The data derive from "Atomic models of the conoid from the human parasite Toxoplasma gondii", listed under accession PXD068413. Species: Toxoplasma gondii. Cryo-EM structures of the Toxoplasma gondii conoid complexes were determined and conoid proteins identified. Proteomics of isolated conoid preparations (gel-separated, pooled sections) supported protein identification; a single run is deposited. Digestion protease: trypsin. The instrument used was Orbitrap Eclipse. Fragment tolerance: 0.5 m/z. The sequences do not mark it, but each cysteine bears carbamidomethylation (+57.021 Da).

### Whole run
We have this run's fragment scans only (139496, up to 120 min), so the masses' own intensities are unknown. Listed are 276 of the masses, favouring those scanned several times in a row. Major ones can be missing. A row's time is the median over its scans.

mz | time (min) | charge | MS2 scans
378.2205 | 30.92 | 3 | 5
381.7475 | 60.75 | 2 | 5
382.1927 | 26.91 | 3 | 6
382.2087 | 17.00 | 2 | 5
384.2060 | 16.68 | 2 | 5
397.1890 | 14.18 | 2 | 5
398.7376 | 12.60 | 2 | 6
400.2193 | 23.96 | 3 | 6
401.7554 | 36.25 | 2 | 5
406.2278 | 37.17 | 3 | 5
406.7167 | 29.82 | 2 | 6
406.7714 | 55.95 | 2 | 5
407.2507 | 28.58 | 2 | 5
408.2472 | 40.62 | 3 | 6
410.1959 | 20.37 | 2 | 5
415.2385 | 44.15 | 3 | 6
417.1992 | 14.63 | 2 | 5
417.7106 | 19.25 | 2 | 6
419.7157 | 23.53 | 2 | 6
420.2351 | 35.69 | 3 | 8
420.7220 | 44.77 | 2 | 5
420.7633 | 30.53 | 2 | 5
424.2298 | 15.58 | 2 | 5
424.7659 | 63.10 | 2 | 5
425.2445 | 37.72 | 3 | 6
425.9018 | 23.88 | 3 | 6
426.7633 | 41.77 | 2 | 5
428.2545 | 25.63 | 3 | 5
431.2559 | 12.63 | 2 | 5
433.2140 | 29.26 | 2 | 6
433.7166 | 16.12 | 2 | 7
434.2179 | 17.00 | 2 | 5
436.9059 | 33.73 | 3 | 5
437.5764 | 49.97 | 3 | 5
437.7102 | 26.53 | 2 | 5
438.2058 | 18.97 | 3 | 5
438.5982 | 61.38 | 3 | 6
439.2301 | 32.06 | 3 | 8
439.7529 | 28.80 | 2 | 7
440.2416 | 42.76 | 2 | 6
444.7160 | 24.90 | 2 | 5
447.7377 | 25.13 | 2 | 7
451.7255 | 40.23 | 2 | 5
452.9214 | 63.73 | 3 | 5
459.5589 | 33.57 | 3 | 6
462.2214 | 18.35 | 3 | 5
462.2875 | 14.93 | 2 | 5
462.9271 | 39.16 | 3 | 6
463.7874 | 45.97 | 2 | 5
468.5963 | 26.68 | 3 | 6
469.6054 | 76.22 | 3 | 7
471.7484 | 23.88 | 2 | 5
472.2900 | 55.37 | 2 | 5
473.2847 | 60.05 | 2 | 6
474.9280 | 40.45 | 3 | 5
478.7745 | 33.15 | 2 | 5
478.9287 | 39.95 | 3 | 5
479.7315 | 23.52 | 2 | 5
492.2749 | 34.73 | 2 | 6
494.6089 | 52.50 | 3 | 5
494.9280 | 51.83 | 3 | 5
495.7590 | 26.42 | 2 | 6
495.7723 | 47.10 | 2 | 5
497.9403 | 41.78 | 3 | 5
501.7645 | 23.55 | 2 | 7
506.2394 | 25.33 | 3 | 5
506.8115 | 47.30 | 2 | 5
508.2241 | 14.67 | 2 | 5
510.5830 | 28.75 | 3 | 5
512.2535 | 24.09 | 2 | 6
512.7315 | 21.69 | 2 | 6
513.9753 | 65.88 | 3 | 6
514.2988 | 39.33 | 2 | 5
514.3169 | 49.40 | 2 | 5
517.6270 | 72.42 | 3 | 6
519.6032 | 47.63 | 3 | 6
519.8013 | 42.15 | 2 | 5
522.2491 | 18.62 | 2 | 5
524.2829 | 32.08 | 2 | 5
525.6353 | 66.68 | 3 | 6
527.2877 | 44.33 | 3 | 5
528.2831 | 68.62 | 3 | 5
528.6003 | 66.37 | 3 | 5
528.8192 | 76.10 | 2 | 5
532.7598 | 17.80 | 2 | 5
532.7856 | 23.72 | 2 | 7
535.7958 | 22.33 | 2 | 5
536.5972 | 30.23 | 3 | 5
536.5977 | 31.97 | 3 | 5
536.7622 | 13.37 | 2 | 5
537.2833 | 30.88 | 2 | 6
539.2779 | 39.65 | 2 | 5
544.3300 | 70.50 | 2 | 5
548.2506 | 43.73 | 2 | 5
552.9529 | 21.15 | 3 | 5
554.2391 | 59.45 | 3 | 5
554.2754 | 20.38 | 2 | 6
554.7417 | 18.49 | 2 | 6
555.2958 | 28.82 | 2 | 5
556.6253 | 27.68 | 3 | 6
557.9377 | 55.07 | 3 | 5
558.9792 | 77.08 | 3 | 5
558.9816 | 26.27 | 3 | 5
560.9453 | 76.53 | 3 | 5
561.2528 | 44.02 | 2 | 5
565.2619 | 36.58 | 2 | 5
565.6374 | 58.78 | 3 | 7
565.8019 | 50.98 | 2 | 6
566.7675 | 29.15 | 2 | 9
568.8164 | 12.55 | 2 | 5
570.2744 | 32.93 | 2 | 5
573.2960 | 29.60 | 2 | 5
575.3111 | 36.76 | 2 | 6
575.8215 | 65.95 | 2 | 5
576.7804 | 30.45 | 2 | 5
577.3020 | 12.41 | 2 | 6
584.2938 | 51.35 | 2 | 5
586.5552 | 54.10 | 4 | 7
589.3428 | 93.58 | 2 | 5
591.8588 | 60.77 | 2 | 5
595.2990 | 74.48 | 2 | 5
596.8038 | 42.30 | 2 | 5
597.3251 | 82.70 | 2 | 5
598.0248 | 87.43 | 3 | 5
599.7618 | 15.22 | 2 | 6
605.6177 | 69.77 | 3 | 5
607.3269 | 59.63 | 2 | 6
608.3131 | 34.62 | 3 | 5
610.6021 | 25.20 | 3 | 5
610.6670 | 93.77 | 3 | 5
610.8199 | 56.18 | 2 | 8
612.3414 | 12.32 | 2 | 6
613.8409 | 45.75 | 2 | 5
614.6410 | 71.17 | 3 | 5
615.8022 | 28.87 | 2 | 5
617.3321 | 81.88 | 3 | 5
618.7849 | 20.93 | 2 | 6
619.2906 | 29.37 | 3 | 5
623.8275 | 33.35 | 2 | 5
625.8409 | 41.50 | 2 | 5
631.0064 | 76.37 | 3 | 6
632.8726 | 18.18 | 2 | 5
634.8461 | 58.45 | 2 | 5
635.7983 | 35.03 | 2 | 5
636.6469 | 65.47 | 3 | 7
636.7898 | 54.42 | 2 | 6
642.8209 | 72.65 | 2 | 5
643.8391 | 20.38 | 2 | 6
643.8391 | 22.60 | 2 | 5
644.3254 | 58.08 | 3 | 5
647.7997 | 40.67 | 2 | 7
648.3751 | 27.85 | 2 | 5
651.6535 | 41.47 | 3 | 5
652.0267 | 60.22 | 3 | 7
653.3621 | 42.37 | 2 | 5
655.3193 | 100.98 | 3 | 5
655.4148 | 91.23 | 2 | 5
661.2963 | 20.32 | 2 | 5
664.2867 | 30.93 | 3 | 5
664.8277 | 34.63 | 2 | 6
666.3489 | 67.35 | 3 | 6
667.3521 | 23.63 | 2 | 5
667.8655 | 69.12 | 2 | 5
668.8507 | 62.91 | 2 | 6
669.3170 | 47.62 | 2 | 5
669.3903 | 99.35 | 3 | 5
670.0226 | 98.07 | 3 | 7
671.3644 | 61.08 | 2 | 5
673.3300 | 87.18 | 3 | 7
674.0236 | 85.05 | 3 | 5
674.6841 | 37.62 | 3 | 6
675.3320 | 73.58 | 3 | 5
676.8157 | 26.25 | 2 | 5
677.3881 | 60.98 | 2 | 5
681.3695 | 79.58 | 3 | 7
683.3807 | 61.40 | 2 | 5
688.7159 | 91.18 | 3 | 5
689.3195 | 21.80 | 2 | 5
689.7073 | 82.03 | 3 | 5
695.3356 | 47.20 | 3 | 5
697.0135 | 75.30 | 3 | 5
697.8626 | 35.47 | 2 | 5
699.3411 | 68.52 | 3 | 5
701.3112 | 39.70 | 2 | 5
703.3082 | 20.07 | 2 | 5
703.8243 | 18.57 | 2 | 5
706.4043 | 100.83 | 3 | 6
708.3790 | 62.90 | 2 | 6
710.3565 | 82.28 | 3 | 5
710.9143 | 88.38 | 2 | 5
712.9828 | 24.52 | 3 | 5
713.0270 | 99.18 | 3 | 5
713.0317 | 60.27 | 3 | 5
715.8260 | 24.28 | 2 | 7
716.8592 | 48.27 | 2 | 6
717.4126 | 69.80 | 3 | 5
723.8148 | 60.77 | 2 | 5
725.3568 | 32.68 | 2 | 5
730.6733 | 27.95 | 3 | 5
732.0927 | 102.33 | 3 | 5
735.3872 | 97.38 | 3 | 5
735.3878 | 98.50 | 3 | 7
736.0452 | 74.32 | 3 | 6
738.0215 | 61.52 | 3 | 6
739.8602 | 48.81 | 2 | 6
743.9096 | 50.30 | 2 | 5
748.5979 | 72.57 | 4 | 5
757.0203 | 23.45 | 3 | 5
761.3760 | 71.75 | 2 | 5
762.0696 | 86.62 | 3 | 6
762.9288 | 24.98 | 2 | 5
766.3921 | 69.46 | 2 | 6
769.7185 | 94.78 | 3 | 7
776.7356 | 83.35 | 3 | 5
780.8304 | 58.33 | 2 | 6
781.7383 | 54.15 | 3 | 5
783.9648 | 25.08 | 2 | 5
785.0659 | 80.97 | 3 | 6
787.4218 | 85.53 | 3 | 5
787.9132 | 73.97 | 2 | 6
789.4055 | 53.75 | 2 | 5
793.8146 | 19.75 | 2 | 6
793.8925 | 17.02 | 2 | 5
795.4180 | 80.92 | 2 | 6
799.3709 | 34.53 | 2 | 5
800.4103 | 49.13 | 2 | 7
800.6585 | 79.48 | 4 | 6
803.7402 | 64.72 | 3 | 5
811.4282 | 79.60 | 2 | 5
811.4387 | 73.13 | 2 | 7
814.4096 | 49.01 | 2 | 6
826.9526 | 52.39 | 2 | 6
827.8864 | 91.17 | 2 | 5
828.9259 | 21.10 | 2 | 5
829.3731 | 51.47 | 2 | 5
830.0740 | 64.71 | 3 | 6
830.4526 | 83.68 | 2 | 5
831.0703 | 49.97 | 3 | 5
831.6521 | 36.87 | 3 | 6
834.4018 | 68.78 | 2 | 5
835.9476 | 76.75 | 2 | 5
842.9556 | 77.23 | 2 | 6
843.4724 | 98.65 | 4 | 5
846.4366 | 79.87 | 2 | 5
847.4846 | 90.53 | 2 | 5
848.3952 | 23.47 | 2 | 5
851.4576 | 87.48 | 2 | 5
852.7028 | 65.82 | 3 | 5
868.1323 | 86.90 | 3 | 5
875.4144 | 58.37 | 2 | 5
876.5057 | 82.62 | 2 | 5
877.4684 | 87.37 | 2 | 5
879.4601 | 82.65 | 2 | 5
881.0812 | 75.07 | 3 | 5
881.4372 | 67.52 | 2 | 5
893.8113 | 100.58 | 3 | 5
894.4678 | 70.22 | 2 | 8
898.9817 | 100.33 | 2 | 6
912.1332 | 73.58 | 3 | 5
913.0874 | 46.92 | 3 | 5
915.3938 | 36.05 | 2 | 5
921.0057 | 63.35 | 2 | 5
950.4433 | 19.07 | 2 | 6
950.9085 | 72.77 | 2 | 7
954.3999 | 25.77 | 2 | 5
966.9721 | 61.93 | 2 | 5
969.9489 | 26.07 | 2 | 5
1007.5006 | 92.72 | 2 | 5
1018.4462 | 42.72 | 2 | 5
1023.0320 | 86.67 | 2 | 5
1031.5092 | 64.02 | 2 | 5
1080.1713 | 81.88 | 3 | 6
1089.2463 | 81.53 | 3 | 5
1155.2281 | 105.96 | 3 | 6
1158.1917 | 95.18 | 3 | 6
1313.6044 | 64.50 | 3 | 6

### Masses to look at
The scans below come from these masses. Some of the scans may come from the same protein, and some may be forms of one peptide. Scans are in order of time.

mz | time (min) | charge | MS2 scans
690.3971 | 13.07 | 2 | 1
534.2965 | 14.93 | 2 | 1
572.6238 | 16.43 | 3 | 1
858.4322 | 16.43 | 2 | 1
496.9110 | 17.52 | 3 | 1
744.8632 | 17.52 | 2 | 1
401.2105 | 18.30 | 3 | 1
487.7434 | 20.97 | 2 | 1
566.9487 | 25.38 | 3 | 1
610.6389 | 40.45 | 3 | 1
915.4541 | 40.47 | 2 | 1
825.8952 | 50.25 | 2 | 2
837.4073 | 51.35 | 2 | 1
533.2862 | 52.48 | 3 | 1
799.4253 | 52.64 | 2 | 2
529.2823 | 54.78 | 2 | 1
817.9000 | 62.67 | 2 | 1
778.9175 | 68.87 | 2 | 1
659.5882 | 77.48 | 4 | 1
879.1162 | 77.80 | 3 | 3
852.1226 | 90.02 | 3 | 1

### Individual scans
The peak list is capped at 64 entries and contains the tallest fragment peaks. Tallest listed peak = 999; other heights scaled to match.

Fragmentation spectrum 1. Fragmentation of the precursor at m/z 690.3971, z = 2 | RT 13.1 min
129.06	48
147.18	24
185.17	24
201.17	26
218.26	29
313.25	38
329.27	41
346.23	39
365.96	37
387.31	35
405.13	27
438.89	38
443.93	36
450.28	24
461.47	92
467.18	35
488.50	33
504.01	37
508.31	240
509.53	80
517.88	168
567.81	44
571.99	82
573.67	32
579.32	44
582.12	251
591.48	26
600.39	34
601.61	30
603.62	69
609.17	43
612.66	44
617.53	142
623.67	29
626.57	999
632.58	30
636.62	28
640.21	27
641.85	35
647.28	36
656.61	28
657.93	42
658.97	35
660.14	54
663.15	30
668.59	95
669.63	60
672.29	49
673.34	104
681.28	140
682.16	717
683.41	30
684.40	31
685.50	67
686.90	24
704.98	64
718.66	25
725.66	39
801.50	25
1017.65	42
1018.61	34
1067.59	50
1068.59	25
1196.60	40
Ranked matches:
* RRHEQTLIQAK 99%
Source protein: PH domain-containing protein (TGRH88_022520, A0A7J6KHN2)
Marked peaks: 147.18: y1; 201.17: y2-NH3; 218.26: y2; 313.25: b2; 346.23: y3; 450.28: b3; 461.47: b7(2+); 517.88: b8(2+); 579.32: b4; 582.12: b9(2+); 617.53: b10(2+); 673.34: y6; 681.28: parent-H2O(2+); 682.16: parent-NH3(2+); 801.50: y7; 1017.65: b8-NH3; 1018.61: b8-NH3 13C; 1067.59: y9; 1068.59: y9 13C

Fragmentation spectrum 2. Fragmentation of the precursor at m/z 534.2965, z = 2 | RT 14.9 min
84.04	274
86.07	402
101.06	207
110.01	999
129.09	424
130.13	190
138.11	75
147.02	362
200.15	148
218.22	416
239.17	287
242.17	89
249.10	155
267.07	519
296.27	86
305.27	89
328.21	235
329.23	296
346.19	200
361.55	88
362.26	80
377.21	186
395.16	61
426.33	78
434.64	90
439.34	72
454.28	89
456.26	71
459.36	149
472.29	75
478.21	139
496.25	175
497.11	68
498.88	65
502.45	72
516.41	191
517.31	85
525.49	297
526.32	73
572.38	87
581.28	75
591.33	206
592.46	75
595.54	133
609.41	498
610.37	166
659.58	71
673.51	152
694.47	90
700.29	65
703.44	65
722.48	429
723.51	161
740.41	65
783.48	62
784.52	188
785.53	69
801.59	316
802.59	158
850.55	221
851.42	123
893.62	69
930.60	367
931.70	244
Against scan 1, the neutral mass is about 312.20 Da lighter. Shared peaks include that scan's y1, y2, y3, y6 and y7. Moved by the same mass, divided by the ion's charge: that scan's b4 to 267.07 (b2 here), b7(2+) to 305.27 (b5(2+) here).
Ranked matches:
* HEQTLIQAK 99%
Source protein: PH domain-containing protein (TGRH88_022520, A0A7J6KHN2)
Marked peaks: 86.07: immonium L/I; 129.09: y1-H2O; 147.02: y1; 200.15: y2-H2O; 218.22: y2; 239.17: a2; 249.10: b2-H2O; 267.07: b2; 305.27: b5(2+); 328.21: y3-H2O or y6-H2O(2+); 329.23: y3-NH3; 346.19: y3; 377.21: b3-H2O; 395.16: b3; 459.36: y4; 478.21: b4-H2O; 496.25: b4; 497.11: b4 13C; 525.49: parent-H2O(2+); 572.38: y5; 581.28: a5; 591.33: b5-H2O; 609.41: b5; 610.37: b5 13C; 673.51: y6; 694.47: a6; 722.48: b6; 723.51: b6 13C; 783.48: y7-H2O; 784.52: y7-NH3; 785.53: y7-NH3 13C; 801.59: y7; 802.59: y7 13C; 850.55: b7; 851.42: b7 13C; 893.62: a8; 930.60: y8; 931.70: y8 13C

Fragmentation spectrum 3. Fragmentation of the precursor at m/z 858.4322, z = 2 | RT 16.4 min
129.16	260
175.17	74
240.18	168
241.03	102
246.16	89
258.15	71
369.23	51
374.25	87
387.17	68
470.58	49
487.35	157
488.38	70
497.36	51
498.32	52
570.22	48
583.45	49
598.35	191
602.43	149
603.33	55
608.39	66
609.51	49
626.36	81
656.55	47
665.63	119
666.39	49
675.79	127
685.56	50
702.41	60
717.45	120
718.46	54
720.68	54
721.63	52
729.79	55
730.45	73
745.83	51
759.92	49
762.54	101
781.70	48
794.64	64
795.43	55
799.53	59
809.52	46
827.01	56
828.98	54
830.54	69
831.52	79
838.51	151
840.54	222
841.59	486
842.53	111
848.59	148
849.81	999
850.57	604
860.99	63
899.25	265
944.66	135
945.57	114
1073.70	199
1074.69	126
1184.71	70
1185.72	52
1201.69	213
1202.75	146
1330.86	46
Ranked matches:
* QEEKQENIDDLKAR 99%
Source protein: PH domain-containing protein (TGRH88_022520, A0A7J6KHN2)
Marked peaks: 175.17: y1; 240.18: b2-H2O; 246.16: y2; 258.15: b2; 369.23: b3-H2O; 374.25: y3; 387.17: b3; 487.35: y4; 488.38: y4 13C; 497.36: b4-H2O; 498.32: b4-NH3; 602.43: y5; 603.33: y5 13C; 626.36: b5-NH3; 665.63: y11(2+); 717.45: y6; 718.46: y6 13C; 794.64: y13(2+); 830.54: y7; 849.81: parent-H2O(2+); 944.66: y8; 1073.70: y9; 1074.69: y9 13C; 1184.71: y10-NH3; 1185.72: y10-NH3 13C; 1201.69: y10; 1202.75: y10 13C

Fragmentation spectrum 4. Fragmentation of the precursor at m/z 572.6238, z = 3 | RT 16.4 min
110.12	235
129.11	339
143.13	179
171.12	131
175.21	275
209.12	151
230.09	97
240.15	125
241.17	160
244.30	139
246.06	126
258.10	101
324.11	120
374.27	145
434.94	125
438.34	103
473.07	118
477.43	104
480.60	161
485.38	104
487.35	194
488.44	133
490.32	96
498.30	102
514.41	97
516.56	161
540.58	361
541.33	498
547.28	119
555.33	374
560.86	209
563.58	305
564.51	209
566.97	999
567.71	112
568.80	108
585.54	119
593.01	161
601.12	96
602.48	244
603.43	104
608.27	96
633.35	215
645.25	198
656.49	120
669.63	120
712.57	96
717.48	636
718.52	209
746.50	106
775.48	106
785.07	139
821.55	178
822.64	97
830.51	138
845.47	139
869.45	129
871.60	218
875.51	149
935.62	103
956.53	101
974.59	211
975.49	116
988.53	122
The same neutral mass as scan 3, in a different charge state and at about the same time. Recurring here: that scan's b2, y1, y2, y3, y4, y5, y6 and y7.
Ranked matches:
* QEEKQENIDDLKAR 99%
Source protein: PH domain-containing protein (TGRH88_022520, A0A7J6KHN2)
Marked peaks: 175.21: y1; 230.09: a2; 240.15: b2-H2O; 241.17: b2-NH3; 246.06: y2; 258.10: b2; 374.27: y3; 434.94: b7-H2O(2+); 473.07: y8(2+); 487.35: y4; 498.30: b4-NH3; 566.97: parent-H2O(3+); 602.48: y5; 603.43: y5 13C; 717.48: y6; 718.52: y6 13C; 830.51: y7

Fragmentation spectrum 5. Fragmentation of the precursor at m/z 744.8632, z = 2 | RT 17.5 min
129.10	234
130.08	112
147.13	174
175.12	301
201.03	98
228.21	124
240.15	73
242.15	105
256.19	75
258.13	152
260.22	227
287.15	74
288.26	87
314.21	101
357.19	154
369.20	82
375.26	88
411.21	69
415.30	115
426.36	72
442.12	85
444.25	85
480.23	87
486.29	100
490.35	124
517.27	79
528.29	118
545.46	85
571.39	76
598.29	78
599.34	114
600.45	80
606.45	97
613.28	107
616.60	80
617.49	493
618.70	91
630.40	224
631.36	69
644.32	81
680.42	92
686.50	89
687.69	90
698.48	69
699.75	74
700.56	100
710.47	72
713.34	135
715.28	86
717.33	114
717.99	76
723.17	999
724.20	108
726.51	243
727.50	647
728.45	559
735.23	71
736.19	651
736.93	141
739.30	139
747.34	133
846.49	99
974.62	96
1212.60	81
Against scan 4, the neutral mass is about 227.14 Da lighter. The peaks in common include scan 4's b2. Moved by the same mass: that scan's y3 to 147.13 (y1 here), y4 to 260.22 (y2 here), y5 to 375.26 (y3 here), y6 to 490.35 (y4 here).
Ranked matches:
* QEEKQENIDDLK 99%
Source protein: PH domain-containing protein (TGRH88_022520, A0A7J6KHN2)
Marked peaks: 129.10: y1-H2O; 147.13: y1; 240.15: b2-H2O; 242.15: y2-H2O; 258.13: b2; 260.22: y2; 357.19: y3-H2O; 369.20: b3-H2O; 375.26: y3; 490.35: y4; 616.60: y10(2+); 717.33: y6; 736.19: parent-H2O(2+); 846.49: y7; 974.62: y8; 1212.60: b10-NH3

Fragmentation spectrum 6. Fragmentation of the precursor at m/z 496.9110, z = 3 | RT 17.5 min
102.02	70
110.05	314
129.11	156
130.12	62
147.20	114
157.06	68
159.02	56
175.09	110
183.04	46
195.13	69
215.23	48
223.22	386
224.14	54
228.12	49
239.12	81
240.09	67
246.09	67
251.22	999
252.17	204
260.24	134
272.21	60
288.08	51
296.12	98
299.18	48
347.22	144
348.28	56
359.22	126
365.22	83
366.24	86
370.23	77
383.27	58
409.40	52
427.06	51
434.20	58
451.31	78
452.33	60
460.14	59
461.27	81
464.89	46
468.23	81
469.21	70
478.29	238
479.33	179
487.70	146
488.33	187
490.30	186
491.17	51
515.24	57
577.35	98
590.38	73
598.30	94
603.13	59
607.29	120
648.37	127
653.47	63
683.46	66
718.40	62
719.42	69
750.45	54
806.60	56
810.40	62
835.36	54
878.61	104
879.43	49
Same neutral mass as scan 5, at another charge and at about the same time. The peaks in common include that scan's y1, y2 and y4.
Ranked matches:
* QEEKQENIDDLK 98%
Source protein: PH domain-containing protein (TGRH88_022520, A0A7J6KHN2)
Marked peaks: 129.11: y1-H2O; 147.20: y1; 260.24: y2; 359.22: y6(2+) or a3; 370.23: b3-NH3; 487.70: y8(2+); 490.30: y4; 491.17: y4 13C; 515.24: b4

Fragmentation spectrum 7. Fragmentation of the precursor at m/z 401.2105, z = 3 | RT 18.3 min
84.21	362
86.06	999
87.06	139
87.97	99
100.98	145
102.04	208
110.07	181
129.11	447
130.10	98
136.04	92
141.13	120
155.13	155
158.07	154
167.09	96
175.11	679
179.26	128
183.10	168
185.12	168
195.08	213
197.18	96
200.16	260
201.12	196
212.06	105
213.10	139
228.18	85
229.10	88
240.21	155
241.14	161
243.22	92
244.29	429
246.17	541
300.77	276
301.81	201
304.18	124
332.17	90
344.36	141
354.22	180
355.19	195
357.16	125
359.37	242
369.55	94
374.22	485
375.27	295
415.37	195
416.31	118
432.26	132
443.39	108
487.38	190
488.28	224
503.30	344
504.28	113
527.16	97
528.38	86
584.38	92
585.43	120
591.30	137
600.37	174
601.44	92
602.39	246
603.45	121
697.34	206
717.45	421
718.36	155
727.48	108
Against scan 4, the neutral mass is about 514.24 Da lighter. The peaks in common include scan 4's y1, y2, y3, y4, y5 and y6.
Ranked matches:
* QENIDDLKAR 99%
Source protein: PH domain-containing protein (TGRH88_022520, A0A7J6KHN2)
Marked peaks: 86.06: immonium L/I; 158.07: y1-NH3; 175.11: y1; 228.18: y2-H2O; 229.10: y2-NH3; 241.14: b2-NH3; 244.29: y4(2+); 246.17: y2; 300.77: b5(2+); 355.19: b3-NH3; 359.37: y6(2+); 374.22: y3; 487.38: y4; 600.37: b5; 601.44: b5 13C; 602.39: y5; 603.45: y5 13C; 697.34: b6-H2O; 717.45: y6; 718.36: y6 13C

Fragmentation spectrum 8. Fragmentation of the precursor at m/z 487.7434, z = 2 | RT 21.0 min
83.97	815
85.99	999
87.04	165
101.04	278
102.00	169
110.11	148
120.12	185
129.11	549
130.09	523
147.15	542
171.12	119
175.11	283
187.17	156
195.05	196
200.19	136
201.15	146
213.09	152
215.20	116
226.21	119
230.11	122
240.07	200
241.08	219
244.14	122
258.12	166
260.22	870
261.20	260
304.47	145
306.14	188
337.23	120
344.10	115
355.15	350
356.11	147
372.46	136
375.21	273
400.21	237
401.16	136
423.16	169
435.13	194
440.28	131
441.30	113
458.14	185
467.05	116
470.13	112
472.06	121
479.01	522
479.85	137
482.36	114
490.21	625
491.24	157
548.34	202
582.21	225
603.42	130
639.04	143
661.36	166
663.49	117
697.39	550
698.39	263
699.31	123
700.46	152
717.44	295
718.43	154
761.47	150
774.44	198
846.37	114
Against scan 7, this peptide measures about 227.14 Da lighter. Moved by the same mass: scan 7's y3 to 147.15 (y1 here), y4 to 260.22 (y2 here), y5 to 375.21 (y3 here), y6 to 490.21 (y4 here).
Ranked matches:
* QENIDDLK 99%
Source protein: PH domain-containing protein (TGRH88_022520, A0A7J6KHN2)
Marked peaks: 85.99: immonium L/I; 101.04: a1; 129.11: y1-H2O; 147.15: y1; 230.11: a2; 240.07: b2-H2O; 241.08: b2-NH3; 258.12: b2; 260.22: y2; 344.10: a3; 355.15: b3-NH3; 375.21: y3; 479.01: parent-H2O(2+); 490.21: y4; 491.24: y4 13C; 582.21: b5-H2O; 603.42: y5; 697.39: b6-H2O; 698.39: b6-H2O 13C; 717.44: y6; 718.43: y6 13C; 846.37: y7

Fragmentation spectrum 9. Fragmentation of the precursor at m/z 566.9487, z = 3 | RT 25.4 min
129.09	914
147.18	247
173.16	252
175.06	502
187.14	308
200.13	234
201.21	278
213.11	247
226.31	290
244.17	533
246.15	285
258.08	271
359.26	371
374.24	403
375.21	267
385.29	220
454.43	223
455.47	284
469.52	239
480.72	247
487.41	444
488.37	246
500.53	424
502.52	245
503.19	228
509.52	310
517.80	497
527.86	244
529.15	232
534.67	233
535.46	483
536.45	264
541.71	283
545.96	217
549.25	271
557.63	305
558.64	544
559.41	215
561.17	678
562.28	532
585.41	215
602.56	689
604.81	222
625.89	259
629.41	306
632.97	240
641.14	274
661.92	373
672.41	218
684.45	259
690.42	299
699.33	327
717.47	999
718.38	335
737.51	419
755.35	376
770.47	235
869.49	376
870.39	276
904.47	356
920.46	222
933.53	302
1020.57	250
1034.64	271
Against scan 4, the neutral mass is about 17.03 Da lighter. Recurring here: scan 4's y1, y2, y3, y4, y5 and y6.
Ranked matches:
* (-17.03)-QEEKQENIDDLKAR 99%
Source protein: PH domain-containing protein (TGRH88_022520, A0A7J6KHN2)
Marked peaks: 175.06: y1; 213.11: a2; 246.15: y2; 374.24: y3; 487.41: y4; 549.25: b9(2+); 561.17: parent-H2O(3+); 585.41: y5-NH3; 602.56: y5; 717.47: y6; 718.38: y6 13C; 755.35: b6; 869.49: b7

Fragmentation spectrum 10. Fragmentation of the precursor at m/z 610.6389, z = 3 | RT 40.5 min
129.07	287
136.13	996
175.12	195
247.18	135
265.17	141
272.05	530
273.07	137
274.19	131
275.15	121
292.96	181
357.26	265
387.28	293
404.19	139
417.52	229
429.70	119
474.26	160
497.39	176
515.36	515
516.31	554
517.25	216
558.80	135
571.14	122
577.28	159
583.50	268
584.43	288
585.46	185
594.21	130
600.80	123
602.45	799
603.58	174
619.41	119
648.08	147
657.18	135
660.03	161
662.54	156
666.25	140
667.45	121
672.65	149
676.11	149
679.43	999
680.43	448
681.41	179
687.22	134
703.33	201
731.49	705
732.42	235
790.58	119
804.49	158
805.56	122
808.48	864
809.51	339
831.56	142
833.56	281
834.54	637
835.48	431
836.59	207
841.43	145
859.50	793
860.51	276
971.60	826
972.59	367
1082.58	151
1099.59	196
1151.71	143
Ranked matches:
* RVTGTSEQYEYELVR 99%
Source protein: PH domain-containing protein (TGRH88_022520, A0A7J6KHN2)
Marked peaks: 136.13: immonium Y; 175.12: y1; 357.26: b3; 387.28: y3; 497.39: b5-H2O; 515.36: b5; 516.31: y4; 517.25: y4 13C; 584.43: b6-H2O; 602.45: b6; 603.58: b6 13C; 679.43: y5; 680.43: y5 13C; 731.49: b7; 732.42: b7 13C; 808.48: y6; 809.51: y6 13C; 841.43: b8-H2O; 859.50: b8; 860.51: b8 13C; 971.60: y7; 972.59: y7 13C; 1082.58: y8-NH3; 1099.59: y8; 1151.71: b10

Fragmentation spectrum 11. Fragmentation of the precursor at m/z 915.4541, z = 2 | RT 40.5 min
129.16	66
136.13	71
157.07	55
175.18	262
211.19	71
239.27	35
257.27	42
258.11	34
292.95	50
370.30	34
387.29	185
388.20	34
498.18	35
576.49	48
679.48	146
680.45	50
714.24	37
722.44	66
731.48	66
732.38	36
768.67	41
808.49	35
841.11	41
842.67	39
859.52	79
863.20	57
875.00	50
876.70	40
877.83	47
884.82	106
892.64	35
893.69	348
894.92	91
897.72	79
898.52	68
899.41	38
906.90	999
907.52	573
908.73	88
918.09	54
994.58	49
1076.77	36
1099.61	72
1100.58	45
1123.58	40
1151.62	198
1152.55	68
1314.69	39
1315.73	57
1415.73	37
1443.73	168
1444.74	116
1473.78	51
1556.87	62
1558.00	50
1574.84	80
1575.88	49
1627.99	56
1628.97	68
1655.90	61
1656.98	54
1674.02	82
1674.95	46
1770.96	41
Same neutral mass as scan 10, in a different charge state and at about the same time. Shared peaks include that scan's b7, b8, b10, y1, y3, y5, y6 and y8.
Ranked matches:
* RVTGTSEQYEYELVR 99%
Source protein: PH domain-containing protein (TGRH88_022520, A0A7J6KHN2)
Marked peaks: 129.16: a1; 136.13: immonium Y; 175.18: y1; 239.27: b2-NH3; 257.27: y2-NH3; 370.30: y3-NH3; 387.29: y3; 388.20: y3 13C; 679.48: y5; 680.45: y5 13C; 722.44: b12(2+); 731.48: b7; 732.38: b7 13C; 808.49: y6; 859.52: b8; 906.90: parent-H2O(2+); 994.58: a9; 1099.61: y8; 1100.58: y8 13C; 1123.58: a10; 1151.62: b10; 1152.55: b10 13C; 1314.69: b11; 1315.73: y10; 1415.73: a12; 1443.73: b12; 1444.74: b12 13C; 1473.78: y12; 1574.84: y13; 1575.88: y13 13C; 1674.02: y14; 1674.95: y14 13C

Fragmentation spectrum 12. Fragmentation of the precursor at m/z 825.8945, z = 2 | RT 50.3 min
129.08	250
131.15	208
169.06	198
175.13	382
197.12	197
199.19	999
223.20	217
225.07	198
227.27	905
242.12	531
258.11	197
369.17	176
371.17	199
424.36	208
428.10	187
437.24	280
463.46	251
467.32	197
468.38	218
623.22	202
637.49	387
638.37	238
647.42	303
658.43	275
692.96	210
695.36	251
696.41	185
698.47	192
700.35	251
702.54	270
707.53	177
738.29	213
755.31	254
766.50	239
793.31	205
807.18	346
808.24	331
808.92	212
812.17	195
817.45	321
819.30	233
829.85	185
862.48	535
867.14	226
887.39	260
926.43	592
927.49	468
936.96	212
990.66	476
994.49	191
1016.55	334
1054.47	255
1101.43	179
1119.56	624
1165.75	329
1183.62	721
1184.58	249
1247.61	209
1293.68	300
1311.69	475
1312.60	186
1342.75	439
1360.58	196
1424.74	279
Ranked matches:
* LILQEQCESLM(+15.99)DR 99%
Source protein: PH domain-containing protein (TGRH88_022520, A0A7J6KHN2)
Marked peaks: 175.13: y1; 199.19: a2; 227.27: b2; 437.24: y3; 468.38: b4; 637.49: y5; 707.53: b6-H2O; 766.50: y6; 926.43: y7; 1054.47: y8; 1183.62: y9; 1184.58: y9 13C; 1293.68: y10-H2O; 1311.69: y10; 1312.60: y10 13C; 1424.74: y11

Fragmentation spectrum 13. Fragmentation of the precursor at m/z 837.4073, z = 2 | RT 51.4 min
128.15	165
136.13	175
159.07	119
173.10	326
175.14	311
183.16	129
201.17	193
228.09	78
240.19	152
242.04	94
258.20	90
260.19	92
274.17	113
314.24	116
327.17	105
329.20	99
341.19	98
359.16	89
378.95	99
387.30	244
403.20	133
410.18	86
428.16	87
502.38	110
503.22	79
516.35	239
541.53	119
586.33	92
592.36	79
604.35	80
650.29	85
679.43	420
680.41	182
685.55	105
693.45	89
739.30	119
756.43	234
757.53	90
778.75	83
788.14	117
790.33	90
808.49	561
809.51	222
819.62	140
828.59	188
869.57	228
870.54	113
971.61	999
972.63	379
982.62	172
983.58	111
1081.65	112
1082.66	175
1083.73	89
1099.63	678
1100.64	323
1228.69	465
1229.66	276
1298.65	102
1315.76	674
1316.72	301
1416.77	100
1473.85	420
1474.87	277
Relative to scan 11, this peptide measures about 156.09 Da lighter. Shared peaks include that scan's y1, y3, y5, y6, y8, y10 and y12.
Ranked matches:
* VTGTSEQYEYELVR 99%
Source protein: PH domain-containing protein (TGRH88_022520, A0A7J6KHN2)
Marked peaks: 136.13: immonium Y; 173.10: a2; 175.14: y1; 183.16: b2-H2O; 201.17: b2; 240.19: b3-H2O; 258.20: b3; 274.17: y2; 341.19: b4-H2O; 359.16: b4; 387.30: y3; 516.35: y4; 541.53: y8-H2O(2+); 679.43: y5; 680.41: y5 13C; 788.14: y13(2+); 808.49: y6; 809.51: y6 13C; 828.59: parent-H2O(2+); 971.61: y7; 972.63: y7 13C; 1081.65: y8-H2O; 1099.63: y8; 1100.64: y8 13C; 1228.69: y9; 1229.66: y9 13C; 1298.65: y10-NH3; 1315.76: y10; 1316.72: y10 13C; 1416.77: y11; 1473.85: y12; 1474.87: y12 13C

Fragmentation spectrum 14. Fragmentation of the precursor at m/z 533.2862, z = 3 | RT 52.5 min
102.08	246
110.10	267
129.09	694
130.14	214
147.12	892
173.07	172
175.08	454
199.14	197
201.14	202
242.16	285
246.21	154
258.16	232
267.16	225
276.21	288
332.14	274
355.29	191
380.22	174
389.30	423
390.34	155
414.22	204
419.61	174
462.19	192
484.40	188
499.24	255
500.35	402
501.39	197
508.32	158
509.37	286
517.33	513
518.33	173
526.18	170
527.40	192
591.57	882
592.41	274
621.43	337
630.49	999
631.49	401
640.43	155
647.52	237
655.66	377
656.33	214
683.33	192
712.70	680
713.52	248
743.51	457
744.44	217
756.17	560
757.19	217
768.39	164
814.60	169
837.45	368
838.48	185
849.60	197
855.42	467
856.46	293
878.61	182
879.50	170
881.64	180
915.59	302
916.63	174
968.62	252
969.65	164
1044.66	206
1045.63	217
Ranked matches:
* SSLEHETALLQIEK 99%
Source protein: PH domain-containing protein (TGRH88_022520, A0A7J6KHN2)
Marked peaks: 110.10: immonium H; 129.09: y1-H2O; 147.12: y1; 175.08: b2; 258.16: y2-H2O; 276.21: y2; 389.30: y3; 390.34: y3 13C; 500.35: y4-NH3; 517.33: y4; 518.33: y4 13C; 527.40: parent-H2O(3+); 591.57: y10(2+); 630.49: y5; 631.49: y5 13C; 655.66: y11(2+); 683.33: b6; 712.70: y12(2+); 743.51: y6; 744.44: y6 13C; 756.17: y13(2+); 814.60: y7; 837.45: b8-H2O; 838.48: b8-H2O 13C; 855.42: b8; 856.46: b8 13C; 915.59: y8; 916.63: y8 13C; 968.62: b9; 969.65: b9 13C; 1044.66: y9

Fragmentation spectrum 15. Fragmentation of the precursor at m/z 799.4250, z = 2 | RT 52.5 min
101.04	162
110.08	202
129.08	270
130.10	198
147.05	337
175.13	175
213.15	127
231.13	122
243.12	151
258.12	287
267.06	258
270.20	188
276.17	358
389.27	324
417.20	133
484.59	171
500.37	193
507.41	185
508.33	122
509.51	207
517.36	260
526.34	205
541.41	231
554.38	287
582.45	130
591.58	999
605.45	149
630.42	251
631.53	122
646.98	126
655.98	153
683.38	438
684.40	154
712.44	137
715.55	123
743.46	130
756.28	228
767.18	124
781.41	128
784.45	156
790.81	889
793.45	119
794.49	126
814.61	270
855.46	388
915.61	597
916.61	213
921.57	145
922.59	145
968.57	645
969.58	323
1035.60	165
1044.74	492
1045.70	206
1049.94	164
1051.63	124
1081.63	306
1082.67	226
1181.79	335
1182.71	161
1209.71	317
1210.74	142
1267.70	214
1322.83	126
The same neutral mass as scan 14, at another charge and at about the same time. Shared peaks include that scan's y6, y7, y8, y9, y10(2+), y11(2+), y12(2+) and y13(2+).
Ranked matches:
* SSLEHETALLQIEK 99%
Source protein: PH domain-containing protein (TGRH88_022520, A0A7J6KHN2)
Marked peaks: 110.08: immonium H; 129.08: y1-H2O; 147.05: a2 or y1; 175.13: b2; 270.20: b3-H2O; 276.17: y2; 389.27: y3; 417.20: b4; 500.37: y4-NH3; 517.36: y4; 526.34: a5; 541.41: b10(2+); 554.38: b5; 591.58: y10(2+); 605.45: b11(2+); 630.42: y5; 631.53: y5 13C; 655.98: y11(2+); 683.38: b6; 684.40: b6 13C; 712.44: y12(2+); 743.46: y6; 756.28: y13(2+); 784.45: b7; 790.81: parent-H2O(2+); 814.61: y7; 855.46: b8; 915.61: y8; 916.61: y8 13C; 968.57: b9; 969.58: b9 13C; 1044.74: y9; 1045.70: y9 13C; 1081.63: b10; 1082.67: b10 13C; 1181.79: y10; 1182.71: y10 13C; 1209.71: b11; 1210.74: b11 13C; 1322.83: b12

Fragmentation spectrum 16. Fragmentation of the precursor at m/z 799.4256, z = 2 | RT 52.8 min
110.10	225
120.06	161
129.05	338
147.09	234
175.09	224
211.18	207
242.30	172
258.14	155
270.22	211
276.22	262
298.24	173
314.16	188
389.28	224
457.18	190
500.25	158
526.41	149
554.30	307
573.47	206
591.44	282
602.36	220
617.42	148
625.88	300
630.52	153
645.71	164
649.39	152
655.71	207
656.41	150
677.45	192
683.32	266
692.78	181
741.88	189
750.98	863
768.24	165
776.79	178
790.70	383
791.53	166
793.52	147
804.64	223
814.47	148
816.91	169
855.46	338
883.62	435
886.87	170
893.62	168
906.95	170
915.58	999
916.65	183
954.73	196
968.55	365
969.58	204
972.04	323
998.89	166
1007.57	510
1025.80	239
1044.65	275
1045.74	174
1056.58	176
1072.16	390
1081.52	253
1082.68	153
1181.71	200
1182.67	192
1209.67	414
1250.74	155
The same neutral mass as scan 14, in a different charge state and at about the same time. The peaks in common include scan 14's b9, y2, y3, y5, y7, y8, y9 and y10(2+).
Ranked matches:
* SSLEHETALLQIEK 99%
Source protein: PH domain-containing protein (TGRH88_022520, A0A7J6KHN2)
Marked peaks: 110.10: immonium H; 129.05: y1-H2O; 147.09: a2 or y1; 175.09: b2; 270.22: b3-H2O; 276.22: y2; 389.28: y3; 554.30: b5; 591.44: y10(2+); 630.52: y5; 683.32: b6; 790.70: parent-H2O(2+); 814.47: y7; 855.46: b8; 915.58: y8; 916.65: y8 13C; 968.55: b9; 969.58: b9 13C; 1044.65: y9; 1045.74: y9 13C; 1081.52: b10; 1082.68: b10 13C; 1181.71: y10; 1209.67: b11

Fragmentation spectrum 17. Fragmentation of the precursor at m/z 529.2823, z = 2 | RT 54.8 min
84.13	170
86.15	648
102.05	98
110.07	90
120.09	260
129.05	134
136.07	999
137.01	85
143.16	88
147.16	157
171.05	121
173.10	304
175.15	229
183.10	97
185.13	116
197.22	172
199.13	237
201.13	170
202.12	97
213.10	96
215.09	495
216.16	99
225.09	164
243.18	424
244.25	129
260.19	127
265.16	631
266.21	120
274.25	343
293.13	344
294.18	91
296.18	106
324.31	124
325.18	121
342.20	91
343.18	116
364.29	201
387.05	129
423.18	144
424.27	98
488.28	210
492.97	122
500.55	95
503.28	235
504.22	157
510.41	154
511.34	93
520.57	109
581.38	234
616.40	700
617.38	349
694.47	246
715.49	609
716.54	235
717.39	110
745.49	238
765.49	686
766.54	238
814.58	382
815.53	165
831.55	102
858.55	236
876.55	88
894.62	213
Ranked matches:
* YEALASYLK 99%
Source protein: PH domain-containing protein (TGRH88_022520, A0A7J6KHN2)
Marked peaks: 86.15: immonium L/I; 147.16: y1; 243.18: y2-NH3; 260.19: y2; 265.16: a2; 293.13: b2; 364.29: b3; 423.18: y3; 510.41: y4; 520.57: parent-H2O(2+); 581.38: y5; 694.47: y6; 765.49: y7; 766.54: y7 13C; 876.55: y8-H2O; 894.62: y8

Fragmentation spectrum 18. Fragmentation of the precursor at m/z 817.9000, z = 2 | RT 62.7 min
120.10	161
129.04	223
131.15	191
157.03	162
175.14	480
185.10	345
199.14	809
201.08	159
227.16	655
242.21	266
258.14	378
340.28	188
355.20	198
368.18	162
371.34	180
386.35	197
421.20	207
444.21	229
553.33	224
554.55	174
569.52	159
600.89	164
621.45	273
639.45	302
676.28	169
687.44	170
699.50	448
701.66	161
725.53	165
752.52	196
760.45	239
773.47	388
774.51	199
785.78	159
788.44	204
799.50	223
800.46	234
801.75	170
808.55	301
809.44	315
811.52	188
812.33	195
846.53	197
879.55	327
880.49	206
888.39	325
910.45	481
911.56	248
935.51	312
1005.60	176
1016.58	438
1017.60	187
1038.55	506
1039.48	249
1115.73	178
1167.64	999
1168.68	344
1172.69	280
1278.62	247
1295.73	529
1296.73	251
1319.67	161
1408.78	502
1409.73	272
Compared with scan 12, the neutral mass is about 15.99 Da lighter. Shared peaks include that scan's b2 and y1. Moved by the same mass: that scan's y3 to 421.20, y5 to 621.45, y7 to 910.45, y8 to 1038.55, y9 to 1167.64.
Ranked matches:
* LILQEQCESLMDR 99%
Source protein: PH domain-containing protein (TGRH88_022520, A0A7J6KHN2)
Marked peaks: 175.14: y1; 227.16: b2; 340.28: b3; 421.20: y3; 569.52: a5; 621.45: y5; 725.53: b6; 808.55: parent-H2O(2+); 910.45: y7; 911.56: y7 13C; 1038.55: y8; 1039.48: y8 13C; 1167.64: y9; 1168.68: y9 13C; 1278.62: y10-NH3; 1295.73: y10; 1296.73: y10 13C; 1408.78: y11; 1409.73: y11 13C

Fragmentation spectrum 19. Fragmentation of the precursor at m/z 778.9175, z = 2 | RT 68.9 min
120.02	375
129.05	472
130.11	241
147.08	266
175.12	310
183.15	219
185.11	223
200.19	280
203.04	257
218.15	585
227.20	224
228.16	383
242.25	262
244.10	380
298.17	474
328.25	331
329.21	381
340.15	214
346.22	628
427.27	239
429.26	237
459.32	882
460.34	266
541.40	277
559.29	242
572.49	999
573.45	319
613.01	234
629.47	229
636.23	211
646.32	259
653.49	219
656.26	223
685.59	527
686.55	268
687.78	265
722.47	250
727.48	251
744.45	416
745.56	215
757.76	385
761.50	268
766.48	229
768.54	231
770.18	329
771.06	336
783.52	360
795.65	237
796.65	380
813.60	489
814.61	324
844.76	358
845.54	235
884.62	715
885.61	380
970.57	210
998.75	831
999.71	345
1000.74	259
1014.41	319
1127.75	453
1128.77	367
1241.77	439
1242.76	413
Ranked matches:
* DSLNENAQLLLQAK 99%
Source protein: PH domain-containing protein (TGRH88_022520, A0A7J6KHN2)
Marked peaks: 147.08: y1; 175.12: a2; 185.11: b2-H2O; 200.19: y2-H2O; 203.04: b2; 218.15: y2; 298.17: b3-H2O; 328.25: y3-H2O; 346.22: y3; 459.32: y4; 460.34: y4 13C; 541.40: b5-H2O; 559.29: b5; 572.49: y5; 573.45: y5 13C; 656.26: b6-NH3; 685.59: y6; 686.55: y6 13C; 744.45: b7; 745.56: b7 13C; 770.18: parent-H2O(2+); 813.60: y7; 814.61: y7 13C; 884.62: y8; 885.61: y8 13C; 998.75: y9; 999.71: y9 13C; 1127.75: y10; 1128.77: y10 13C; 1241.77: y11; 1242.76: y11 13C

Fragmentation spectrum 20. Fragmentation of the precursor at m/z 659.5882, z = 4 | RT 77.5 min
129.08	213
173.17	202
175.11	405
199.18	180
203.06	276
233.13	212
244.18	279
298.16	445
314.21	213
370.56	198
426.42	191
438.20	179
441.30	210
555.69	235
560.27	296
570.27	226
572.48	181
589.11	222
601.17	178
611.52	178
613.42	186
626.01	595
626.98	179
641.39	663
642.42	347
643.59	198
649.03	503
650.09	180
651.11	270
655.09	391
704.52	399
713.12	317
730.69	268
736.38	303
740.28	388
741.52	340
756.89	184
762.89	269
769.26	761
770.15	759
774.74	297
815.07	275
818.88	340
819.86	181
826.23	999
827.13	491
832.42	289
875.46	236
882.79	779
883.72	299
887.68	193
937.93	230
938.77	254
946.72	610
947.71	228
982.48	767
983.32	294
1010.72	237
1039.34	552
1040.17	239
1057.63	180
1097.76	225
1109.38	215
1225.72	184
Ranked matches:
* DSLNENAQLLLQAKDELVAEHER 99%
Source protein: PH domain-containing protein (TGRH88_022520, A0A7J6KHN2)
Marked peaks: 175.11: y1; 203.06: b2; 298.16: b3-H2O; 441.30: y3; 570.27: y4; 613.42: y10(2+); 641.39: y5; 642.42: y5 13C; 649.03: y11(2+); 713.12: y12(2+); 736.38: y19(3+); 740.28: y6; 769.26: y13(2+); 826.23: y14(2+); 882.79: y15(2+); 946.72: y16(2+); 982.48: y8; 983.32: y8 13C; 1039.34: y18(2+); 1097.76: y9 or b20(2+); 1225.72: y10

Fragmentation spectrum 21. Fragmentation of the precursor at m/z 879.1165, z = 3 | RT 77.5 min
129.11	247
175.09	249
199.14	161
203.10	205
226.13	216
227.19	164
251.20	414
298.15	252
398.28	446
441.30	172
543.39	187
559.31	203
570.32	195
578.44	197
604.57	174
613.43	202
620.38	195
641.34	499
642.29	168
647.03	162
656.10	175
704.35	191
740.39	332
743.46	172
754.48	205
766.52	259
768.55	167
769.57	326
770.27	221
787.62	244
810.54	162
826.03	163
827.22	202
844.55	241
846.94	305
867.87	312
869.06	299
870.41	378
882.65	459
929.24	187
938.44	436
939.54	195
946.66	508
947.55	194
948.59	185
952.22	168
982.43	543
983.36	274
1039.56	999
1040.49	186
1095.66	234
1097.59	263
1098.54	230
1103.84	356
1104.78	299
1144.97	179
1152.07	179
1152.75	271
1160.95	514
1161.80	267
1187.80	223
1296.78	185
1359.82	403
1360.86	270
The same neutral mass as scan 20, in a different charge state and at about the same time. Recurring here: that scan's y5, y6, y8, y10(2+), y13(2+), y14(2+), y15(2+) and y16(2+).
Ranked matches:
* DSLNENAQLLLQAKDELVAEHER 99%
Source protein: PH domain-containing protein (TGRH88_022520, A0A7J6KHN2)
Marked peaks: 175.09: y1 or a2; 203.10: b2; 298.15: b3-H2O; 441.30: y3; 559.31: b5; 570.32: y4; 613.43: y10(2+); 641.34: y5; 642.29: y5 13C; 740.39: y6; 769.57: y13(2+); 770.27: b14(2+); 826.03: y14(2+); 882.65: y15(2+); 946.66: y16(2+); 982.43: y8; 983.36: y8 13C; 1097.59: y9; 1103.84: y19(2+); 1160.95: y20(2+); 1296.78: y11

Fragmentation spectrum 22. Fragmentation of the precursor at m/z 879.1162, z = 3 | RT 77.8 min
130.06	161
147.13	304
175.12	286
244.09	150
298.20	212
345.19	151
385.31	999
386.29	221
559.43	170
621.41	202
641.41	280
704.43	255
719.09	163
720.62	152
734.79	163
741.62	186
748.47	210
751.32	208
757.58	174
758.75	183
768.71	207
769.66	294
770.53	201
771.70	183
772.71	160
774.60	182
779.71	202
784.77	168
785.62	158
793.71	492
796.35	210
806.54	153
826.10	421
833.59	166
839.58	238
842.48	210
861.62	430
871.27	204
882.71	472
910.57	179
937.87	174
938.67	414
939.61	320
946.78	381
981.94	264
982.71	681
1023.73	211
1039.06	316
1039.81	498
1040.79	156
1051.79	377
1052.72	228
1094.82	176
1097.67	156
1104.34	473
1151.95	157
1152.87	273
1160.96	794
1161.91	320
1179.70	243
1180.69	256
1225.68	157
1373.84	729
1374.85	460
The same precursor as scan 21 and at about the same time. Recurring here: scan 21's y5, y8, y9, y13(2+), y14(2+), y15(2+), y16(2+) and y20(2+).
Ranked matches:
* DSLNENAQLLLQAKDELVAEHER 99%
Source protein: PH domain-containing protein (TGRH88_022520, A0A7J6KHN2)
Marked peaks: 175.12: y1 or a2; 298.20: b3-H2O; 559.43: b5; 641.41: y5; 769.66: y13(2+); 826.10: y14(2+); 882.71: y15(2+); 946.78: y16(2+); 981.94: y17(2+); 982.71: y8; 1039.06: y18(2+); 1094.82: y19-H2O(2+); 1097.67: y9; 1160.96: y20(2+); 1225.68: y10

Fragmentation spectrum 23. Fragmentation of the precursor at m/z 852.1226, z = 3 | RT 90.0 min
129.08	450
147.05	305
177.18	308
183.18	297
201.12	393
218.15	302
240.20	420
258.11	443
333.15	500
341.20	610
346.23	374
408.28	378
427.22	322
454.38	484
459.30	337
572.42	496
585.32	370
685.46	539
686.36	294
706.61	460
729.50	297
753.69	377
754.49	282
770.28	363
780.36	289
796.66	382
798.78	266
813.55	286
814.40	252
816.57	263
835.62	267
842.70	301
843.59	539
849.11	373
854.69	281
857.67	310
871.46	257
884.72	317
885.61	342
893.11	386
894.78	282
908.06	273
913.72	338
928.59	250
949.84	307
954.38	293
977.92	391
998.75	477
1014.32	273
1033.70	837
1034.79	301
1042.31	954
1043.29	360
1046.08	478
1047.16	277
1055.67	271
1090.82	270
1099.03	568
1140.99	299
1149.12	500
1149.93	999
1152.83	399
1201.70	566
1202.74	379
Compared with scan 19, the neutral mass is about 997.53 Da heavier. The peaks in common include scan 19's y2, y3, y4, y5, y6, y7, y8 and y9.
Ranked matches:
* EQTIQELRDSLNENAQLLLQAK 99%
Source protein: PH domain-containing protein (TGRH88_022520, A0A7J6KHN2)
Marked peaks: 147.05: y1; 218.15: y2; 258.11: b2; 341.20: b3-H2O; 346.23: y3; 459.30: y4; 572.42: y5; 685.46: y6; 686.36: y6 13C; 729.50: b6; 813.55: y7; 871.46: b15(2+); 884.72: y8; 913.72: y16(2+); 977.92: y17(2+); 998.75: y9; 1042.31: y18(2+); 1099.03: y19(2+); 1149.12: y20(2+)

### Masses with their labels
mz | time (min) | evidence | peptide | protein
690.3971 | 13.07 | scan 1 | RRHEQTLIQAK | PH domain-containing protein (A0A7J6KHN2)
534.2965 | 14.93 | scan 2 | HEQTLIQAK | PH domain-containing protein (A0A7J6KHN2)
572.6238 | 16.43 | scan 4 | QEEKQENIDDLKAR | PH domain-containing protein (A0A7J6KHN2)
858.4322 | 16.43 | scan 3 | QEEKQENIDDLKAR | PH domain-containing protein (A0A7J6KHN2)
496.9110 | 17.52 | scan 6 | QEEKQENIDDLK | PH domain-containing protein (A0A7J6KHN2)
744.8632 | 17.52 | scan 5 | QEEKQENIDDLK | PH domain-containing protein (A0A7J6KHN2)
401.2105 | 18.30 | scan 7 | QENIDDLKAR | PH domain-containing protein (A0A7J6KHN2)
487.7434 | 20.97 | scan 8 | QENIDDLK | PH domain-containing protein (A0A7J6KHN2)
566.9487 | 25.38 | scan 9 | (-17.03)-QEEKQENIDDLKAR | PH domain-containing protein (A0A7J6KHN2)
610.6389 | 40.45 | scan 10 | RVTGTSEQYEYELVR | PH domain-containing protein (A0A7J6KHN2)
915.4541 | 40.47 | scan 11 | RVTGTSEQYEYELVR | PH domain-containing protein (A0A7J6KHN2)
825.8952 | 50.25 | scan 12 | LILQEQCESLM(+15.99)DR | PH domain-containing protein (A0A7J6KHN2)
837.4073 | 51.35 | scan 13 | VTGTSEQYEYELVR | PH domain-containing protein (A0A7J6KHN2)
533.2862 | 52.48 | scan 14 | SSLEHETALLQIEK | PH domain-containing protein (A0A7J6KHN2)
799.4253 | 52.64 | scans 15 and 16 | SSLEHETALLQIEK | PH domain-containing protein (A0A7J6KHN2)
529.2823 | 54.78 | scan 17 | YEALASYLK | PH domain-containing protein (A0A7J6KHN2)
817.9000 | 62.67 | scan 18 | LILQEQCESLMDR | PH domain-containing protein (A0A7J6KHN2)
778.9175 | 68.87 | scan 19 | DSLNENAQLLLQAK | PH domain-containing protein (A0A7J6KHN2)
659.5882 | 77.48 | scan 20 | DSLNENAQLLLQAKDELVAEHER | PH domain-containing protein (A0A7J6KHN2)
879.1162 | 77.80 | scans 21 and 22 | DSLNENAQLLLQAKDELVAEHER | PH domain-containing protein (A0A7J6KHN2)
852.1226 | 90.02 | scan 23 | EQTIQELRDSLNENAQLLLQAK | PH domain-containing protein (A0A7J6KHN2)

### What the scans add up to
- Scans 1, 2, 3, 4, 5, 6, 7, 8, 9, 10, 11, 12, 13, 14, 15, 16, 17, 18, 19, 20, 21, 22 and 23: 14 peptides of PH domain-containing protein (TGRH88_022520, A0A7J6KHN2). These scans cover residues 670-682, 732-745, 755-769, 774-782, 800-813, 848-878 and 884-894 of its 1285 residues.